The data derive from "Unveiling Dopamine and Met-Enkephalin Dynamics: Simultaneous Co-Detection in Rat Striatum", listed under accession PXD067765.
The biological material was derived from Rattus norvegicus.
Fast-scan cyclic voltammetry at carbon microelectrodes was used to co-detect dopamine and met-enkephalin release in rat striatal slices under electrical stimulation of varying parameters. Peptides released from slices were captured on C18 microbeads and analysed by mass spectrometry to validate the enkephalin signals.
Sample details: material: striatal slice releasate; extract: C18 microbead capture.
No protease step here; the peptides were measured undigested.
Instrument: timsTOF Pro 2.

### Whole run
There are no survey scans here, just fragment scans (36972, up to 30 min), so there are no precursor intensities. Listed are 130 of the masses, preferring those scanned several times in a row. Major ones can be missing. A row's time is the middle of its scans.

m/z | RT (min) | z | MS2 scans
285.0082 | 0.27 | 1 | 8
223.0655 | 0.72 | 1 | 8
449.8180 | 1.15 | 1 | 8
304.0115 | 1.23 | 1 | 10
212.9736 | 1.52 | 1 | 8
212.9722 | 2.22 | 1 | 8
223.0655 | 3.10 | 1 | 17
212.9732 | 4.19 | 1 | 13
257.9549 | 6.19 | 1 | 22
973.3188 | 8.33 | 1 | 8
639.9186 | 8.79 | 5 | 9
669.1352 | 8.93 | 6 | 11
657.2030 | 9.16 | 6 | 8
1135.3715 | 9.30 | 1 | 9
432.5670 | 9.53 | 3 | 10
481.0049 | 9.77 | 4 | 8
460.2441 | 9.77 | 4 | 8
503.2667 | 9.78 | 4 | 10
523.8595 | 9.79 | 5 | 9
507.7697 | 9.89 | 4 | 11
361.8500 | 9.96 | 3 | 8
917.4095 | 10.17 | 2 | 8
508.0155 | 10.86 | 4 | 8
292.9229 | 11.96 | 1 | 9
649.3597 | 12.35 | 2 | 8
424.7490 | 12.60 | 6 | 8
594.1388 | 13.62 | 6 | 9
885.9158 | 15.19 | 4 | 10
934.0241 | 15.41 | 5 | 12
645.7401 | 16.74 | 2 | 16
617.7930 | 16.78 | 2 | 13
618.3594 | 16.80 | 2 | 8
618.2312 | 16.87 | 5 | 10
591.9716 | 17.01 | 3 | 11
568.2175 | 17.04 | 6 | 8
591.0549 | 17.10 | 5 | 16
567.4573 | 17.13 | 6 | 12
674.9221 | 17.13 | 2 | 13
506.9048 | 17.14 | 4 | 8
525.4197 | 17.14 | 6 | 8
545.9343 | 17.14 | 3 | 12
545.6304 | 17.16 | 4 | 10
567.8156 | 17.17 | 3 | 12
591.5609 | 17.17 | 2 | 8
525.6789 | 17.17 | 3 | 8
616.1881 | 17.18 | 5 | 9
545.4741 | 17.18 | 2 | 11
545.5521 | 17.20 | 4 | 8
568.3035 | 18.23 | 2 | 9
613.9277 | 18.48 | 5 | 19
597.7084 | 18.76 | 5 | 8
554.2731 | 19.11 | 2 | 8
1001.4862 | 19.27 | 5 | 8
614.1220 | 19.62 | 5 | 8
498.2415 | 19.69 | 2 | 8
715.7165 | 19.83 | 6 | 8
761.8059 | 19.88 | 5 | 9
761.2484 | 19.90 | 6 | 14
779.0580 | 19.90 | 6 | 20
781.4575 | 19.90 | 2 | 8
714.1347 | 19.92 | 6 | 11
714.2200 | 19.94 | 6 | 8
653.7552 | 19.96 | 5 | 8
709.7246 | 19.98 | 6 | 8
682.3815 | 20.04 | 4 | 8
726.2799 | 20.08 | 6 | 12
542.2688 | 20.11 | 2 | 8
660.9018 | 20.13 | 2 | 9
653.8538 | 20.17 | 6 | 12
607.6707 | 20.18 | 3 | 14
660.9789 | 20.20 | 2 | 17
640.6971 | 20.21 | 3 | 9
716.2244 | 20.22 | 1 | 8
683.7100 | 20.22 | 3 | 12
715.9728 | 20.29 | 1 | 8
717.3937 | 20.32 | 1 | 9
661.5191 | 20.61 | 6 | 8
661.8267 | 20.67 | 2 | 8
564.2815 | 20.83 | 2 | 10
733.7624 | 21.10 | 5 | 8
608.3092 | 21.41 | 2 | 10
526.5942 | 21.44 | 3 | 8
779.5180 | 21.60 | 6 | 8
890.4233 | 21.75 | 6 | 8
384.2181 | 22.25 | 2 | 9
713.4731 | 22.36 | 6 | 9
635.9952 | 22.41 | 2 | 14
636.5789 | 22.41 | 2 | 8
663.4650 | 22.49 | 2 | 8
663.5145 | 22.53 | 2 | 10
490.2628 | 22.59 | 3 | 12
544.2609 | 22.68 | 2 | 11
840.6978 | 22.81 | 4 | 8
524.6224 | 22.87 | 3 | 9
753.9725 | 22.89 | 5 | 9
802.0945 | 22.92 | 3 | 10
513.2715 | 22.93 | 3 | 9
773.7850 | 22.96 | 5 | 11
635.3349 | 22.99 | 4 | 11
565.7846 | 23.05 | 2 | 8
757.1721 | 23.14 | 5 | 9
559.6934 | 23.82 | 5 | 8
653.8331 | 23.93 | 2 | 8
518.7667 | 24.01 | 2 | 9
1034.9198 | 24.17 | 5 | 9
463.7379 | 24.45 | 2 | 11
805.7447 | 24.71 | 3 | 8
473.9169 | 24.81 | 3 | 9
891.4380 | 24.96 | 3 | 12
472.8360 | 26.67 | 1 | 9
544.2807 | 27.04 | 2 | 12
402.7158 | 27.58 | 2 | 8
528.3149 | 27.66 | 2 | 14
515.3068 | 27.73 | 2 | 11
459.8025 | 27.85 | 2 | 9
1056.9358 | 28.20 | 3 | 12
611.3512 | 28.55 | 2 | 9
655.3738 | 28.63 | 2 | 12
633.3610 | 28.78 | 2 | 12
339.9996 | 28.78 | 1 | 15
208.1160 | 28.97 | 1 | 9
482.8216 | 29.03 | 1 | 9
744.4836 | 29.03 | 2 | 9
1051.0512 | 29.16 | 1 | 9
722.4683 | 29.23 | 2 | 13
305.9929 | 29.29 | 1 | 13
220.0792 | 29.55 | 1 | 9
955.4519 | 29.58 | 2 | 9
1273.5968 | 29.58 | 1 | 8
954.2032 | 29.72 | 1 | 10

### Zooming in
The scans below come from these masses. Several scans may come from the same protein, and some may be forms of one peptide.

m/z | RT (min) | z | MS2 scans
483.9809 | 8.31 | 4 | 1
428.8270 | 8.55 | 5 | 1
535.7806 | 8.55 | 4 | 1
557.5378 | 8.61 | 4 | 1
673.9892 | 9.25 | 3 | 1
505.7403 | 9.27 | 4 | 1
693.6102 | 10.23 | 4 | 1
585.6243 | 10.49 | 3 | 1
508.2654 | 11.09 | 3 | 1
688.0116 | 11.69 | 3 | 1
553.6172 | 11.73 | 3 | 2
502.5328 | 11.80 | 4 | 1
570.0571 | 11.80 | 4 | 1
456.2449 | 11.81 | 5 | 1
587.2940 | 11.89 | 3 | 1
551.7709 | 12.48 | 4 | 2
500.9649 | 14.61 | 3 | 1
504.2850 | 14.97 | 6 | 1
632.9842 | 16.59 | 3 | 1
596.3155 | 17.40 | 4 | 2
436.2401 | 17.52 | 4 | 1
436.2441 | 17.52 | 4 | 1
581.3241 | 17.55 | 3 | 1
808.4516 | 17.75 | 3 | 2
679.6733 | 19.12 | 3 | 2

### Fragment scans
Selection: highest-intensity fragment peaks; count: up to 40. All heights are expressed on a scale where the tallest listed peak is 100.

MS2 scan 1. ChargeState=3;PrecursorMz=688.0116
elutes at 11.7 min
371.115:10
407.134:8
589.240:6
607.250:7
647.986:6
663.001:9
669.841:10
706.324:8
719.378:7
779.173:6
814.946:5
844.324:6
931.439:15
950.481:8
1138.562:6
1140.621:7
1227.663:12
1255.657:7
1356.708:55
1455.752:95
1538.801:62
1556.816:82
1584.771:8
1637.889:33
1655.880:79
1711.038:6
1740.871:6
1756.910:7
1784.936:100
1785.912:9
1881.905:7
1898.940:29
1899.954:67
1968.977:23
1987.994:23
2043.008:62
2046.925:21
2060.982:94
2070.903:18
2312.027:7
Hits: {"TVPKKREDSVSEVTVEDSG": "99%"}
Protein: Ubiquitin-like modifier-activating enzyme 5 (Uba5, Q5M7A4)
Labelled peaks: y4 = 407.134, y6 = 607.250, y7 = 706.324, y17(2+) = 931.439, b10 = 1140.621, b11 = 1227.663, b12 = 1356.708, b13 = 1455.752, b14 = 1556.816, b15 = 1655.880, b16 = 1784.936, b17 = 1899.954, b17(2+) = 950.481, y6-H2O = 589.240, b12-H2O(2+) = 669.841, b13-H2O(2+) = 719.378, b14-H2O = 1538.801, b15-H2O = 1637.889, b17-H2O = 1881.905, b18-H2O = 1968.977, a16 = 1756.910, b16 isotope = 1785.912

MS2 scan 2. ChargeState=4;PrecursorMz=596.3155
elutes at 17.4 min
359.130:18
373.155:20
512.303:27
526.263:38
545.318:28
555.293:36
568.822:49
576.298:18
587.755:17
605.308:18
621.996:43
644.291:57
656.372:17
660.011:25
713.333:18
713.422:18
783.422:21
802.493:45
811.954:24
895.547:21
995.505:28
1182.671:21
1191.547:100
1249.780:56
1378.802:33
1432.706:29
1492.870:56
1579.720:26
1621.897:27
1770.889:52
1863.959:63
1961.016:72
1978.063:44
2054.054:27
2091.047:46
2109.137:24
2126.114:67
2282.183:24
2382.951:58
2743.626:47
Hits: {"TGVFNNQENEILKQIVKHDR": "90%"}
Protein: Potassium/sodium hyperpolarization-activated cyclic nucleotide-gated channel 1 (Hcn1, Q9JKB0)
Labelled peaks: y4 = 555.293, y8(2+) = 512.303, y9(2+) = 568.822, y10 = 1249.780, y11 = 1378.802, y12 = 1492.870, y13 = 1621.897, y15 = 1863.959, y15(3+) = 621.996, y16 = 1978.063, y16(3+) = 660.011, y16-NH3 = 1961.016

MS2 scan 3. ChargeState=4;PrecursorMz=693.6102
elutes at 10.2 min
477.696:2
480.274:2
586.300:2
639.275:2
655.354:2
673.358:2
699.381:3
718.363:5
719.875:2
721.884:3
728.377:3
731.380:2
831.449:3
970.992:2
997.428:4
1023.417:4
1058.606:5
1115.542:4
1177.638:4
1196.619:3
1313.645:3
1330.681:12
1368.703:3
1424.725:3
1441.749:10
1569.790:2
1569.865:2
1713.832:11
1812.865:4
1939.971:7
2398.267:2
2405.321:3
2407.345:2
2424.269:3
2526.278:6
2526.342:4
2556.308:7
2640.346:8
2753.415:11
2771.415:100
Hits: unassigned

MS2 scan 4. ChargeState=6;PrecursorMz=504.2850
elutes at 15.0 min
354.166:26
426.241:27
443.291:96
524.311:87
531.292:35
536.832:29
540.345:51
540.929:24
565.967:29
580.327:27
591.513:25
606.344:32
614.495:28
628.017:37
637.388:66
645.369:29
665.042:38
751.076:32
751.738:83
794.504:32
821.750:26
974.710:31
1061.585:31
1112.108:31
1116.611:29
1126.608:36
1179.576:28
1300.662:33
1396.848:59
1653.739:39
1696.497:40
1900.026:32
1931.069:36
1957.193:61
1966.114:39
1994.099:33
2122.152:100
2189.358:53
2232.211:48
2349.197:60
Hits: not identified

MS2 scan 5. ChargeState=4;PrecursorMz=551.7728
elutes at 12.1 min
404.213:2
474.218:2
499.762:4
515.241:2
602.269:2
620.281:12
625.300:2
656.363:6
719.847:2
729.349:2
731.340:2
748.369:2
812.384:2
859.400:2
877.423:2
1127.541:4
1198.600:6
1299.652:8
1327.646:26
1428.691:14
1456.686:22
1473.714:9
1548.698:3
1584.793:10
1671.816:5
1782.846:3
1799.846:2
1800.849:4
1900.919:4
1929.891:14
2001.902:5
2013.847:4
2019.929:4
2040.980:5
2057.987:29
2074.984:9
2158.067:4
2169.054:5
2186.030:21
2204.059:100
Hits: {"ALSVREARDEAEEKSEEKQ": "99%"}
Protein: RAN binding protein 1 (Ranbp1, D4A2G9)
Labelled peaks: y3 = 404.213, y5 = 620.281, y6 = 748.369, y7 = 877.423, y13 = 1548.698, y17 = 2019.929, b6 = 656.363, b9(2+) = 499.762, b11 = 1198.600, b12 = 1327.646, b13 = 1456.686, b14 = 1584.793, b15 = 1671.816, b16 = 1800.849, b17 = 1929.891, b18 = 2057.987, y4-H2O = 515.241, y5-H2O = 602.269, y6-NH3 = 731.340, y7-H2O = 859.400, y17-H2O = 2001.902, b13-H2O(2+) = 719.847, b16-H2O = 1782.846, b18-NH3 = 2040.980, a12 = 1299.652, a13 = 1428.691, prec = 2204.059, internal-EEKS = 474.218

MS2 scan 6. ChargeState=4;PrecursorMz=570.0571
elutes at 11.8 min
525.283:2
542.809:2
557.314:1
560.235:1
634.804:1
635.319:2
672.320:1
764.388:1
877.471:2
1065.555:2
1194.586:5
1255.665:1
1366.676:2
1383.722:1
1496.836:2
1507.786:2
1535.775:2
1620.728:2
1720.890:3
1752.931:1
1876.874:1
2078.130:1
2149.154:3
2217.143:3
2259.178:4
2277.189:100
Hits: {"RRPDQQLQGDGKIIDRRPE": "90%"}
Protein: SERPINE1 mRNA-binding protein 1 (Serbp1, Q6AXS5)
Labelled peaks: y4 = 557.314, y5 = 672.320, y11 = 1255.665, y12 = 1383.722, y13 = 1496.836, y15 = 1752.931, b4 = 525.283, b10 = 1194.586, b15 = 1720.890, b18(2+) = 1065.555, y12-NH3 = 1366.676, b5-H2O = 635.319, b6-NH3 = 764.388, b7-NH3 = 877.471, prec = 2277.189

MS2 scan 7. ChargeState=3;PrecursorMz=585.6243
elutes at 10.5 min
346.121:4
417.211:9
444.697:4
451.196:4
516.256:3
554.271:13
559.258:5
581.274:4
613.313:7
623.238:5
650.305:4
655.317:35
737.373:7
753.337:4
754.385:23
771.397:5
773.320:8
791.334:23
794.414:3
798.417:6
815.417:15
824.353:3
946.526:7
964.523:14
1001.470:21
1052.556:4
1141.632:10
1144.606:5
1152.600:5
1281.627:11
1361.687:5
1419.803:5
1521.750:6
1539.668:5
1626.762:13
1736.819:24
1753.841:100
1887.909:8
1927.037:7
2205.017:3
Hits: {"KSEEETSPLVTHQNR": "99%"}
Protein: Amino acid transporter (Slc1a4, A6JQ21)
Labelled peaks: y3 = 417.211, y4 = 554.271, y5 = 655.317, y6 = 754.385, y8 = 964.523, y10 = 1152.600, y11 = 1281.627, y14 = 1626.762, b7 = 791.334, b8(2+) = 444.697, b9 = 1001.470, y6-NH3 = 737.373, y8-H2O = 946.526, b7-H2O = 773.320, internal-SEE = 346.121

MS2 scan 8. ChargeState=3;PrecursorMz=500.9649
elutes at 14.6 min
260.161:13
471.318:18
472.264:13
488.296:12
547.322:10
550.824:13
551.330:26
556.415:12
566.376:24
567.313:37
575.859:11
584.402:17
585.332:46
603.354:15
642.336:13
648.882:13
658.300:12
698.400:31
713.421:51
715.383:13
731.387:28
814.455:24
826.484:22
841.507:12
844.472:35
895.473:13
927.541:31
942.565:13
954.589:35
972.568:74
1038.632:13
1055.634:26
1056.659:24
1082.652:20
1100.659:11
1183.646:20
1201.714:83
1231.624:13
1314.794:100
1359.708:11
Hits: {"SVITKKLEDVKLQ": "90%"}
Protein: Tumor protein D52 (Tpd52, A0ABK0LBP7)
Labelled peaks: y2 = 260.161, y6 = 731.387, y7 = 844.472, y8 = 972.568, y9 = 1100.659, y10 = 1201.714, y11 = 1314.794, y9-H2O = 1082.652

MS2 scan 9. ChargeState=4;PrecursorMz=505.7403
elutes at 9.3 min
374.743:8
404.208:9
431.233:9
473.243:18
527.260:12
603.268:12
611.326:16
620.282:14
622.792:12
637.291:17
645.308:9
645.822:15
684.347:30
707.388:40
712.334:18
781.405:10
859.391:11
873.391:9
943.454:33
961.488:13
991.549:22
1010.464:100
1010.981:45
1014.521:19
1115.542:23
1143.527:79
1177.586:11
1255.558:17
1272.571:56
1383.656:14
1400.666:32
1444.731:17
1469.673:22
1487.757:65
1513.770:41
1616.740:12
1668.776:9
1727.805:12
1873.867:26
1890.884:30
Against scan 5, this peptide measures about 184.13 Da lighter. Recurring here: scan 5's y3 and y5. Moved by the same mass: that scan's b12 to 1143.527 (b10 here), b13 to 1272.571 (b11 here), b14 to 1400.666 (b12 here), b16 to 1616.740 (b14 here), b18 to 1873.867 (b16 here).
Hits: {"SVREARDEAEEKSEEKQ": "99%"}
Protein: RAN binding protein 1 (Ranbp1, D4A2G9)
Labelled peaks: y3 = 404.208, y5 = 620.282, b8 = 943.454, b10 = 1143.527, b11 = 1272.571, b12 = 1400.666, b14 = 1616.740, b15(2+) = 873.391, b16 = 1873.867, y5-NH3 = 603.268, b11-NH3 = 1255.558, b12-NH3 = 1383.656, b13-H2O = 1469.673, a10 = 1115.542, prec(2+) = 1010.464, prec(2+) isotope = 1010.981

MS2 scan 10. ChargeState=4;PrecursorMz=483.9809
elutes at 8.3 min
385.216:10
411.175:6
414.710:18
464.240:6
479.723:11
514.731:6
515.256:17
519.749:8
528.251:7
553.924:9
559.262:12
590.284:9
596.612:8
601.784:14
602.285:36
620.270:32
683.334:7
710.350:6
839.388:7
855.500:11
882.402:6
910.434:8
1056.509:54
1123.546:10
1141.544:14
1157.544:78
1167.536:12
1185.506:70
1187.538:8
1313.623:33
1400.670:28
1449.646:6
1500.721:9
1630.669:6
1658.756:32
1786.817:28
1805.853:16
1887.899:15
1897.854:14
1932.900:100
Against scan 9, this peptide measures about 87.04 Da lighter. Shared peaks include scan 9's y5. Moved by the same mass: scan 9's b10 to 1056.509 (b9 here), b12 to 1313.623 (b11 here), b16 to 1786.817 (b15 here).
Hits: {"VREARDEAEEKSEEKQ": "99%"}
Protein: RAN binding protein 1 (Ranbp1, D4A2G9)
Labelled peaks: y5 = 620.270, y14(2+) = 839.388, b3 = 385.216, b8(2+) = 464.240, b9 = 1056.509, b10 = 1185.506, b11 = 1313.623, b12 = 1400.670, b14 = 1658.756, b15 = 1786.817, y4-H2O = 515.256, y5-H2O = 602.285, b6-NH3 = 710.350, b8-NH3 = 910.434, b9-H2O(2+) = 519.749, b10-H2O = 1167.536, a10 = 1157.544, prec-NH3(4+) = 479.723, prec = 1932.900

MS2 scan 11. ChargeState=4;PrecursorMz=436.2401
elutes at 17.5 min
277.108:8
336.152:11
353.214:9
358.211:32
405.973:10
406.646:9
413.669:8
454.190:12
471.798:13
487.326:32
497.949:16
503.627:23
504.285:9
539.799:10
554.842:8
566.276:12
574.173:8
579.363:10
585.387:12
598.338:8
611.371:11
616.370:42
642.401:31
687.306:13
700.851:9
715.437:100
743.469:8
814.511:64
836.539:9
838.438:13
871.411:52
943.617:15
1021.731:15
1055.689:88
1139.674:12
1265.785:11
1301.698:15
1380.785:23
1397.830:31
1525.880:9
Hits: {"SEQNDILKVVEKRIA": "90%"}
Protein: Proline-rich coiled-coil 2C (Prrc2c, A0ABK0LXS5)
Labelled peaks: y4 = 487.326, y5 = 616.370, y6 = 715.437, y6(2+) = 358.211, y7 = 814.511, y8(2+) = 471.798, y9 = 1055.689, y11(2+) = 642.401, y12 = 1397.830, y13 = 1525.880, b6 = 687.306, y11-H2O = 1265.785, y12-NH3 = 1380.785

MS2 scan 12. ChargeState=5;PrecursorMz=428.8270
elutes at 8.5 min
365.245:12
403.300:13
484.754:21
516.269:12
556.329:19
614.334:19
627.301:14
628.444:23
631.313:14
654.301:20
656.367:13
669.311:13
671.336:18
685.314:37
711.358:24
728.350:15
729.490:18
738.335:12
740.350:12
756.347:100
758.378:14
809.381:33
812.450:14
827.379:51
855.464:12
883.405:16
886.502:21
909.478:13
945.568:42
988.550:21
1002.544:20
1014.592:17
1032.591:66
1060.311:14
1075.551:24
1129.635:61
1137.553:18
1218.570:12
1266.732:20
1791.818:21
Hits: {"SPKAEDGAAPSPSSETPKKKK": "90%"}
Protein: Myristoylated alanine-rich C-kinase substrate (Marcks, P30009)
Labelled peaks: y3 = 403.300, y5 = 628.444, y6 = 729.490, y6(2+) = 365.245, y8 = 945.568, y9 = 1032.591, y10 = 1129.635, b7 = 685.314, b8 = 756.347, b9 = 827.379, y9-H2O = 1014.592, y10-H2O(2+) = 556.329, b8-H2O = 738.335, b9-H2O = 809.381, a8 = 728.350

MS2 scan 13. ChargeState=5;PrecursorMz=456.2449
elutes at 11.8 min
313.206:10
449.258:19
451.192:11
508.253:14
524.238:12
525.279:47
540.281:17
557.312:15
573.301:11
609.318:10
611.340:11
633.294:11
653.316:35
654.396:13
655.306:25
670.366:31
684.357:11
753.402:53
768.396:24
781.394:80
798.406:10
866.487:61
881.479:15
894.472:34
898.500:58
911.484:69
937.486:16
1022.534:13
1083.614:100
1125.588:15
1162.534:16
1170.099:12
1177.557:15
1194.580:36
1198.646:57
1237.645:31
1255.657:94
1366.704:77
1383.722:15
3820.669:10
Same neutral mass as scan 6, at another charge and at about the same time. Shared peaks include scan 6's b4, b10, y4, y11 and y12.
Hits: {"RRPDQQLQGDGKIIDRRPE": "99%"}
Protein: SERPINE1 mRNA-binding protein 1 (Serbp1, Q6AXS5)
Labelled peaks: y4 = 557.312, y7 = 898.500, y9 = 1083.614, y10 = 1198.646, y11 = 1255.657, y12 = 1383.722, b2 = 313.206, b4 = 525.279, b6 = 781.394, b7 = 894.472, b8 = 1022.534, b9(2+) = 540.281, b10 = 1194.580, y5-NH3 = 655.306, y6-NH3 = 768.396, y7-NH3 = 881.479, y11-H2O = 1237.645, y12-NH3 = 1366.704, b4-NH3 = 508.253, b10-NH3 = 1177.557, a6 = 753.402, a7 = 866.487

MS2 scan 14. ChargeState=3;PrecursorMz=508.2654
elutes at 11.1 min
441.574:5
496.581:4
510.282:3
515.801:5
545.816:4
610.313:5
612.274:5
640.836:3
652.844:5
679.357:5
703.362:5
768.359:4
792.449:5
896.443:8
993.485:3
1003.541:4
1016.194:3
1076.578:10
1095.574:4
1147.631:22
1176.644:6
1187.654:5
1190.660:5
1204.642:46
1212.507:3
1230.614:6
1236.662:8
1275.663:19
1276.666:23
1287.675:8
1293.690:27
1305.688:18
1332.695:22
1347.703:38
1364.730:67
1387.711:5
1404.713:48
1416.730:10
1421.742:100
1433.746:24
Hits: {"TGAGNILKRHAADQA": "99%"}
Protein: Sodium/calcium exchanger 1 (Slc8a1, Q01728)
Labelled peaks: y6 = 612.274, y7 = 768.359, y8 = 896.443, y11 = 1236.662, y12 = 1293.690, y13 = 1364.730, y14 = 1421.742, b12 = 1190.660, b13 = 1305.688, b14 = 1433.746, y12-H2O = 1275.663, y12-NH3 = 1276.666, y13-NH3 = 1347.703, y14-NH3 = 1404.713, b7-NH3 = 610.313, b10-H2O(2+) = 515.801, b13-H2O = 1287.675, b14-NH3 = 1416.730

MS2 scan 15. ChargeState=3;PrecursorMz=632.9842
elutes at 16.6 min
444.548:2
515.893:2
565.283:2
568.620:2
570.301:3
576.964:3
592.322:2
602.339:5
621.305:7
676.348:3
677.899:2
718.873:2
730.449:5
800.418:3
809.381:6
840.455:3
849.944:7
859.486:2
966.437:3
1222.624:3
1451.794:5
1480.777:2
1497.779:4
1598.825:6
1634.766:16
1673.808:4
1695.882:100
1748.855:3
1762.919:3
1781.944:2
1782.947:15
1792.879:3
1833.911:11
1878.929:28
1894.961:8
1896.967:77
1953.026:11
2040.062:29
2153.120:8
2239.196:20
Hits: {"NSPTFKSFEEKVENLK": "99%"}
Protein: Tumor protein D52 (Tpd52, A0ABK0LBP7)
Labelled peaks: y5 = 602.339, y6 = 730.449, y7 = 859.486, y10 = 1222.624, y12 = 1497.779, y13 = 1598.825, y14 = 1695.882, y15 = 1782.947, y12-NH3 = 1480.777, prec = 1896.967

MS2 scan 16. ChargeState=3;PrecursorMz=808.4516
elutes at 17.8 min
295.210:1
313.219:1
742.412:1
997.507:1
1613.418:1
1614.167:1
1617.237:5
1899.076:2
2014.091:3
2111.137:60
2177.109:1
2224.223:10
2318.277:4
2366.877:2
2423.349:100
Hits: {"AKIPDSIISRGVQVLPRDTASLS": "60%"}
Protein: Gephyrin (Gphn, Q03555), if the peptide is right
Labelled peaks: y18 = 1899.076, y19 = 2014.091, y20 = 2111.137, y21 = 2224.223, b3 = 313.219, b22 = 2318.277, b3-H2O = 295.210, prec = 2423.349

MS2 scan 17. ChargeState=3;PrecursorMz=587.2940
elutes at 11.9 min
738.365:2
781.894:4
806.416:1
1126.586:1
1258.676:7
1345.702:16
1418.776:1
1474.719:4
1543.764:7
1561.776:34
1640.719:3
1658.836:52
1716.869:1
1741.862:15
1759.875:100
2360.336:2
Hits: {"TPSESPRAQATSRLSTA": "90%"}
Protein: Gephyrin (Gphn, Q03555)
Labelled peaks: y8 = 806.416, y12 = 1258.676, y13 = 1345.702, y14 = 1474.719, y15 = 1561.776, y16 = 1658.836, y15-H2O = 1543.764, prec = 1759.875

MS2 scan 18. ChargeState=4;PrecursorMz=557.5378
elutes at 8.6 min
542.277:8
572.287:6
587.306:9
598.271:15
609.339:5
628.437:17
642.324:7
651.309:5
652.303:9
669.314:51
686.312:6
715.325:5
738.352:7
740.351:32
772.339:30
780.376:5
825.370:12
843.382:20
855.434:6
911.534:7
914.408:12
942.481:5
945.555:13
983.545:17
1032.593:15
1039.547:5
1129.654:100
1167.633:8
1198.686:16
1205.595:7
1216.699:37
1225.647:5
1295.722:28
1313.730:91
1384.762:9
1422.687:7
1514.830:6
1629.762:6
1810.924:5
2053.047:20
Compared with scan 12, the neutral mass is about 87.02 Da heavier. Recurring here: scan 12's y5, y8, y9 and y10. Shifted by that mass: scan 12's b7 to 772.339 (b8 here), b8 to 843.382 (b9 here), b9 to 914.408 (b10 here).
Hits: {"SSPKAEDGAAPSPSSETPKKKK": "90%"}
Protein: Myristoylated alanine-rich C-kinase substrate (Marcks, P30009)
Labelled peaks: y5 = 628.437, y8 = 945.555, y9 = 1032.593, y10 = 1129.654, y11 = 1216.699, y12 = 1313.730, y13 = 1384.762, y20 = 2053.047, b7 = 715.325, b8 = 772.339, b9 = 843.382, b10 = 914.408, b13(2+) = 598.271, y11-H2O = 1198.686, y12-H2O = 1295.722, y18-NH3 = 1810.924, b9-H2O = 825.370

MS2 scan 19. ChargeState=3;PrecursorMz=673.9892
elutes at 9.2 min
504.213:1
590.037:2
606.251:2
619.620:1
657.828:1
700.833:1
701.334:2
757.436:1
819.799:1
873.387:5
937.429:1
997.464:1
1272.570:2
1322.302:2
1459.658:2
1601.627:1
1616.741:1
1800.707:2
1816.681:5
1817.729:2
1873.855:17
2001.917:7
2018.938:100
Same neutral mass as scan 9, in a different charge state and at about the same time. The peaks in common include that scan's b11, b14, b15(2+) and b16.
Hits: {"SVREARDEAEEKSEEKQ": "90%"}
Protein: RAN binding protein 1 (Ranbp1, D4A2G9)
Labelled peaks: b11 = 1272.570, b12(2+) = 700.833, b14 = 1616.741, b15(2+) = 873.387, b16 = 1873.855, b16(2+) = 937.429, y12-H2O = 1459.658, b9-NH3 = 997.464

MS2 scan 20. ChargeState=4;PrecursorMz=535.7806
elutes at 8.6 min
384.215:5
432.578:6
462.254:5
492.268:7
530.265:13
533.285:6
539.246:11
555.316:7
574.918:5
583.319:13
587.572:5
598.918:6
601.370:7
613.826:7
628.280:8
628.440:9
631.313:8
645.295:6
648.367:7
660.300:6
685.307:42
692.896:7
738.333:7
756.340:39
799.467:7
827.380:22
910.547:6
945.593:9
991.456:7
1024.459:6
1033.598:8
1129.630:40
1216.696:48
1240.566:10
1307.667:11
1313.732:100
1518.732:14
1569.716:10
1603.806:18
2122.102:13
The same neutral mass as scan 12, at another charge and at about the same time. Shared peaks include scan 12's b7, b8, b9, y5 and y10.
Hits: {"SPKAEDGAAPSPSSETPKKKK": "90%"}
Protein: Myristoylated alanine-rich C-kinase substrate (Marcks, P30009)
Labelled peaks: y5 = 628.440, y8 = 945.593, y10 = 1129.630, y11 = 1216.696, y12 = 1313.732, y13(2+) = 692.896, y13(3+) = 462.254, b4 = 384.215, b6 = 628.280, b7 = 685.307, b8 = 756.340, b9 = 827.380, y12-H2O(2+) = 648.367, b8-H2O = 738.333

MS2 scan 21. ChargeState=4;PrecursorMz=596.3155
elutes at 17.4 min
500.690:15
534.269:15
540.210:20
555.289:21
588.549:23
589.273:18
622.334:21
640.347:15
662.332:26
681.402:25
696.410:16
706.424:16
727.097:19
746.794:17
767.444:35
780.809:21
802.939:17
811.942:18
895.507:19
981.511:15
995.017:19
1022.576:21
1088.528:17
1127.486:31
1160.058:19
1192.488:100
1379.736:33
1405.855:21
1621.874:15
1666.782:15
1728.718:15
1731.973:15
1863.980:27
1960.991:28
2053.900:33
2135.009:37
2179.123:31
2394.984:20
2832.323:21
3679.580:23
Same precursor as scan 2 and at about the same time. Recurring here: scan 2's y4, y13 and y15.
Hits: {"TGVFNNQENEILKQIVKHDR": "90%"}
Protein: Potassium/sodium hyperpolarization-activated cyclic nucleotide-gated channel 1 (Hcn1, Q9JKB0)
Labelled peaks: y4 = 555.289, y6 = 767.444, y7 = 895.507, y13 = 1621.874, y15 = 1863.980, y11-NH3(2+) = 681.402, y13-NH3(2+) = 802.939, y14-H2O = 1731.973, y16-NH3 = 1960.991

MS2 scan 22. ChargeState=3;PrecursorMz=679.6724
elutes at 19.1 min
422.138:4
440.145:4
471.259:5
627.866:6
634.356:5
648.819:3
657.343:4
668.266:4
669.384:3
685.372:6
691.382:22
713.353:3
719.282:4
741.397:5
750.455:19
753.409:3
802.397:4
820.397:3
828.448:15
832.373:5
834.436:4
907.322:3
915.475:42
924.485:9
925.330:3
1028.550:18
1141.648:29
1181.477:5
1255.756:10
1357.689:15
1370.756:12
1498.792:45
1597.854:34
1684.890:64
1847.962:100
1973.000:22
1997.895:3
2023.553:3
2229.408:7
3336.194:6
Hits: {"[Acetyl]-M[Oxidation]YSVEDLLISHGYKPAR": "99%"}
Protein: RCG45278, isoform CRA_a (Jcad, A6K9F8)
Labelled peaks: y5 = 634.356, y6 = 691.382, y7 = 828.448, y8 = 915.475, y9 = 1028.550, y10 = 1141.648, y11(2+) = 627.866, y12(2+) = 685.372, y13 = 1498.792, y14 = 1597.854, y15 = 1684.890, y16 = 1847.962, y16(2+) = 924.485, b3 = 440.145, b5 = 668.266, y13-NH3(2+) = 741.397, y15-NH3(2+) = 834.436, b3-H2O = 422.138, b6-CH4SO = 719.282, b7-CH4SO = 832.373

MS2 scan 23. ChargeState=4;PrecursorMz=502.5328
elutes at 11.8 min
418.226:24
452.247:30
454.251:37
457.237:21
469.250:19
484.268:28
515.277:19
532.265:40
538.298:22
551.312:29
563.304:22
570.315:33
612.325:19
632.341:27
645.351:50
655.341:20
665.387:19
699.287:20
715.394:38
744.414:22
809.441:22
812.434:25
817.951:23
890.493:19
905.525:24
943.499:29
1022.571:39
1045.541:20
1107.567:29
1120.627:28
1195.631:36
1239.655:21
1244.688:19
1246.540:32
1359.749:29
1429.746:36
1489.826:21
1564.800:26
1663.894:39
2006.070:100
Hits: {"PTVKEEKPPEKVINKDVG": "90%"}
Protein: Proline-rich coiled-coil 2C (Prrc2c, A0ABK0LXS5)
Labelled peaks: y4 = 418.226, y5 = 532.265, y6 = 645.351, y7 = 744.414, y11 = 1195.631, b7 = 812.434, b11(2+) = 632.341, y14-NH3 = 1564.800, b5-NH3 = 538.298, internal-EKPP = 452.247, internal-NKDV = 457.237, internal-KEEK = 515.277, internal-PPEKV = 551.312

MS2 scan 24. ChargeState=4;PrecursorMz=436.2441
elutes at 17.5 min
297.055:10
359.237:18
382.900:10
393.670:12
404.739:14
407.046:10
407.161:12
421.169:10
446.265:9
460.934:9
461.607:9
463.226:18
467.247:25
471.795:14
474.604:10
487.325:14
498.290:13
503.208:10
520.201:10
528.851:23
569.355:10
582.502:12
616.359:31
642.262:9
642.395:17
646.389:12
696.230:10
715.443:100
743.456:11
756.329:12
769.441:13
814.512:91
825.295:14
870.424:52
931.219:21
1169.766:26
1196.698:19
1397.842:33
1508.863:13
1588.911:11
The same precursor as scan 11 and at about the same time. Recurring here: that scan's y4, y5, y6, y7, y8(2+), y11(2+) and y12.
Hits: {"SEQNDILKVVEKRIA": "99%"}
Protein: Proline-rich coiled-coil 2C (Prrc2c, A0ABK0LXS5)
Labelled peaks: y3 = 359.237, y4 = 487.325, y5 = 616.359, y6 = 715.443, y7 = 814.512, y8(2+) = 471.795, y11(2+) = 642.395, y12 = 1397.842, y13-NH3 = 1508.863

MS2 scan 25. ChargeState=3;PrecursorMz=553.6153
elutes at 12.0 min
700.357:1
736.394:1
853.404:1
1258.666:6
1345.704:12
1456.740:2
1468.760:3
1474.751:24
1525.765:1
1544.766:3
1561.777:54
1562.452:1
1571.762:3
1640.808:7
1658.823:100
Relative to scan 17, the neutral mass is about 101.04 Da lighter. The peaks in common include that scan's y12, y13, y14 and y15.
Hits: {"PSESPRAQATSRLSTA": "90%"}
Protein: Gephyrin (Gphn, Q03555)
Labelled peaks: y12 = 1258.666, y13 = 1345.704, y14 = 1474.751, y15 = 1561.777, b8 = 853.404, b14 = 1468.760, y14-H2O = 1456.740, y15-NH3 = 1544.766, prec = 1658.823

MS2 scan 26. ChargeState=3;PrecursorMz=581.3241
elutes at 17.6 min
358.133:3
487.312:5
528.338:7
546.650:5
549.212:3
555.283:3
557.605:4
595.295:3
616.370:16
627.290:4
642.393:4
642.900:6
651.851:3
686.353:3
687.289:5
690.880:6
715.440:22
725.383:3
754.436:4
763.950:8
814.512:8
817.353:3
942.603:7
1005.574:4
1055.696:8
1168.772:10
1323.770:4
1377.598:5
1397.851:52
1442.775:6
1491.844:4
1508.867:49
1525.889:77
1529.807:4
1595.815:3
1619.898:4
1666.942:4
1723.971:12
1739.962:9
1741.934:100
The same neutral mass as scan 24, in a different charge state and at about the same time. The peaks in common include scan 24's y5, y6, y7, y11(2+) and y12.
Hits: {"SEQNDILKVVEKRIA": "99%"}
Protein: Proline-rich coiled-coil 2C (Prrc2c, A0ABK0LXS5)
Labelled peaks: y5 = 616.370, y6 = 715.440, y7 = 814.512, y8 = 942.603, y9 = 1055.696, y9(2+) = 528.338, y10 = 1168.772, y11(2+) = 642.393, y12 = 1397.851, y13 = 1525.889, b6 = 687.289, y13-NH3 = 1508.867, y13-H2O(2+) = 754.436, b10-NH3(2+) = 555.283, internal-QND = 358.133

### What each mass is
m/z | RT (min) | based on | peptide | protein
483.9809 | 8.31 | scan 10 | VREARDEAEEKSEEKQ | Ranbp1
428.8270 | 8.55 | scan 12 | SPKAEDGAAPSPSSETPKKKK | Marcks
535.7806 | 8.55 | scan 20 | SPKAEDGAAPSPSSETPKKKK | Marcks
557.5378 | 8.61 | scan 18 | SSPKAEDGAAPSPSSETPKKKK | Marcks
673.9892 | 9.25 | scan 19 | SVREARDEAEEKSEEKQ | Ranbp1
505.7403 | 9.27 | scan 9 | SVREARDEAEEKSEEKQ | Ranbp1
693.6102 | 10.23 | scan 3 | unlabelled | -
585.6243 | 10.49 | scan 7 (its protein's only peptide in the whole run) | KSEEETSPLVTHQNR | Slc1a4 (rests on one peptide)
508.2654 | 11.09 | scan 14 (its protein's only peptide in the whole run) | TGAGNILKRHAADQA | Slc8a1 (rests on one peptide)
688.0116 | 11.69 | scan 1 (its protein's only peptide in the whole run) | TVPKKREDSVSEVTVEDSG | Uba5 (rests on one peptide)
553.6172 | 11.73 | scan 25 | PSESPRAQATSRLSTA | Gphn
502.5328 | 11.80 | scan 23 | PTVKEEKPPEKVINKDVG | Prrc2c
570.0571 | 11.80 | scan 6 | RRPDQQLQGDGKIIDRRPE | Serbp1
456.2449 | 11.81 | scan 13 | RRPDQQLQGDGKIIDRRPE | Serbp1
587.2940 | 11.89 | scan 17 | TPSESPRAQATSRLSTA | Gphn
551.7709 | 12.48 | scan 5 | ALSVREARDEAEEKSEEKQ | Ranbp1
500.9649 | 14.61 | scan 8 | SVITKKLEDVKLQ | Tpd52
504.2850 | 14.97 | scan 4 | unlabelled | -
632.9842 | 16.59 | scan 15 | NSPTFKSFEEKVENLK | Tpd52
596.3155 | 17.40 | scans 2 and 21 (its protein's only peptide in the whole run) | TGVFNNQENEILKQIVKHDR | Hcn1 (rests on one peptide)
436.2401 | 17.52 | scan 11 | SEQNDILKVVEKRIA | Prrc2c
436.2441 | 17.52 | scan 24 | SEQNDILKVVEKRIA | Prrc2c
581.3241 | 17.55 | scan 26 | SEQNDILKVVEKRIA | Prrc2c
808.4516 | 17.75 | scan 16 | AKIPDSIISRGVQVLPRDTASLS (uncertain) | Gphn, if the peptide is right
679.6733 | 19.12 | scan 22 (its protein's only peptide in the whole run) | [Acetyl]-M[Oxidation]YSVEDLLISHGYKPAR | Jcad (rests on one peptide)

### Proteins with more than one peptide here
- Scans 5, 9, 10 and 19: 3 peptides of RAN binding protein 1 (Ranbp1, D4A2G9). These scans cover residues 201-219 of its 219 residues.
- Scans 8 and 15: 2 peptides of Tumor protein D52 (Tpd52, A0ABK0LBP7). These scans cover residues 257-269 and 291-306 of its 346 residues.
- Scans 11, 23, 24 and 26: 2 peptides of Proline-rich coiled-coil 2C (Prrc2c, A0ABK0LXS5). These scans cover residues 207-221 and 1117-1134 of its 2864 residues.
- Scans 12, 18 and 20: 2 peptides of Myristoylated alanine-rich C-kinase substrate (Marcks, P30009). These scans cover residues 127-148 of its 309 residues.
- Scans 17 and 25: 2 peptides of Gephyrin (Gphn, Q03555). These scans cover residues 279-295 of its 768 residues. Scan 16 may belong here too.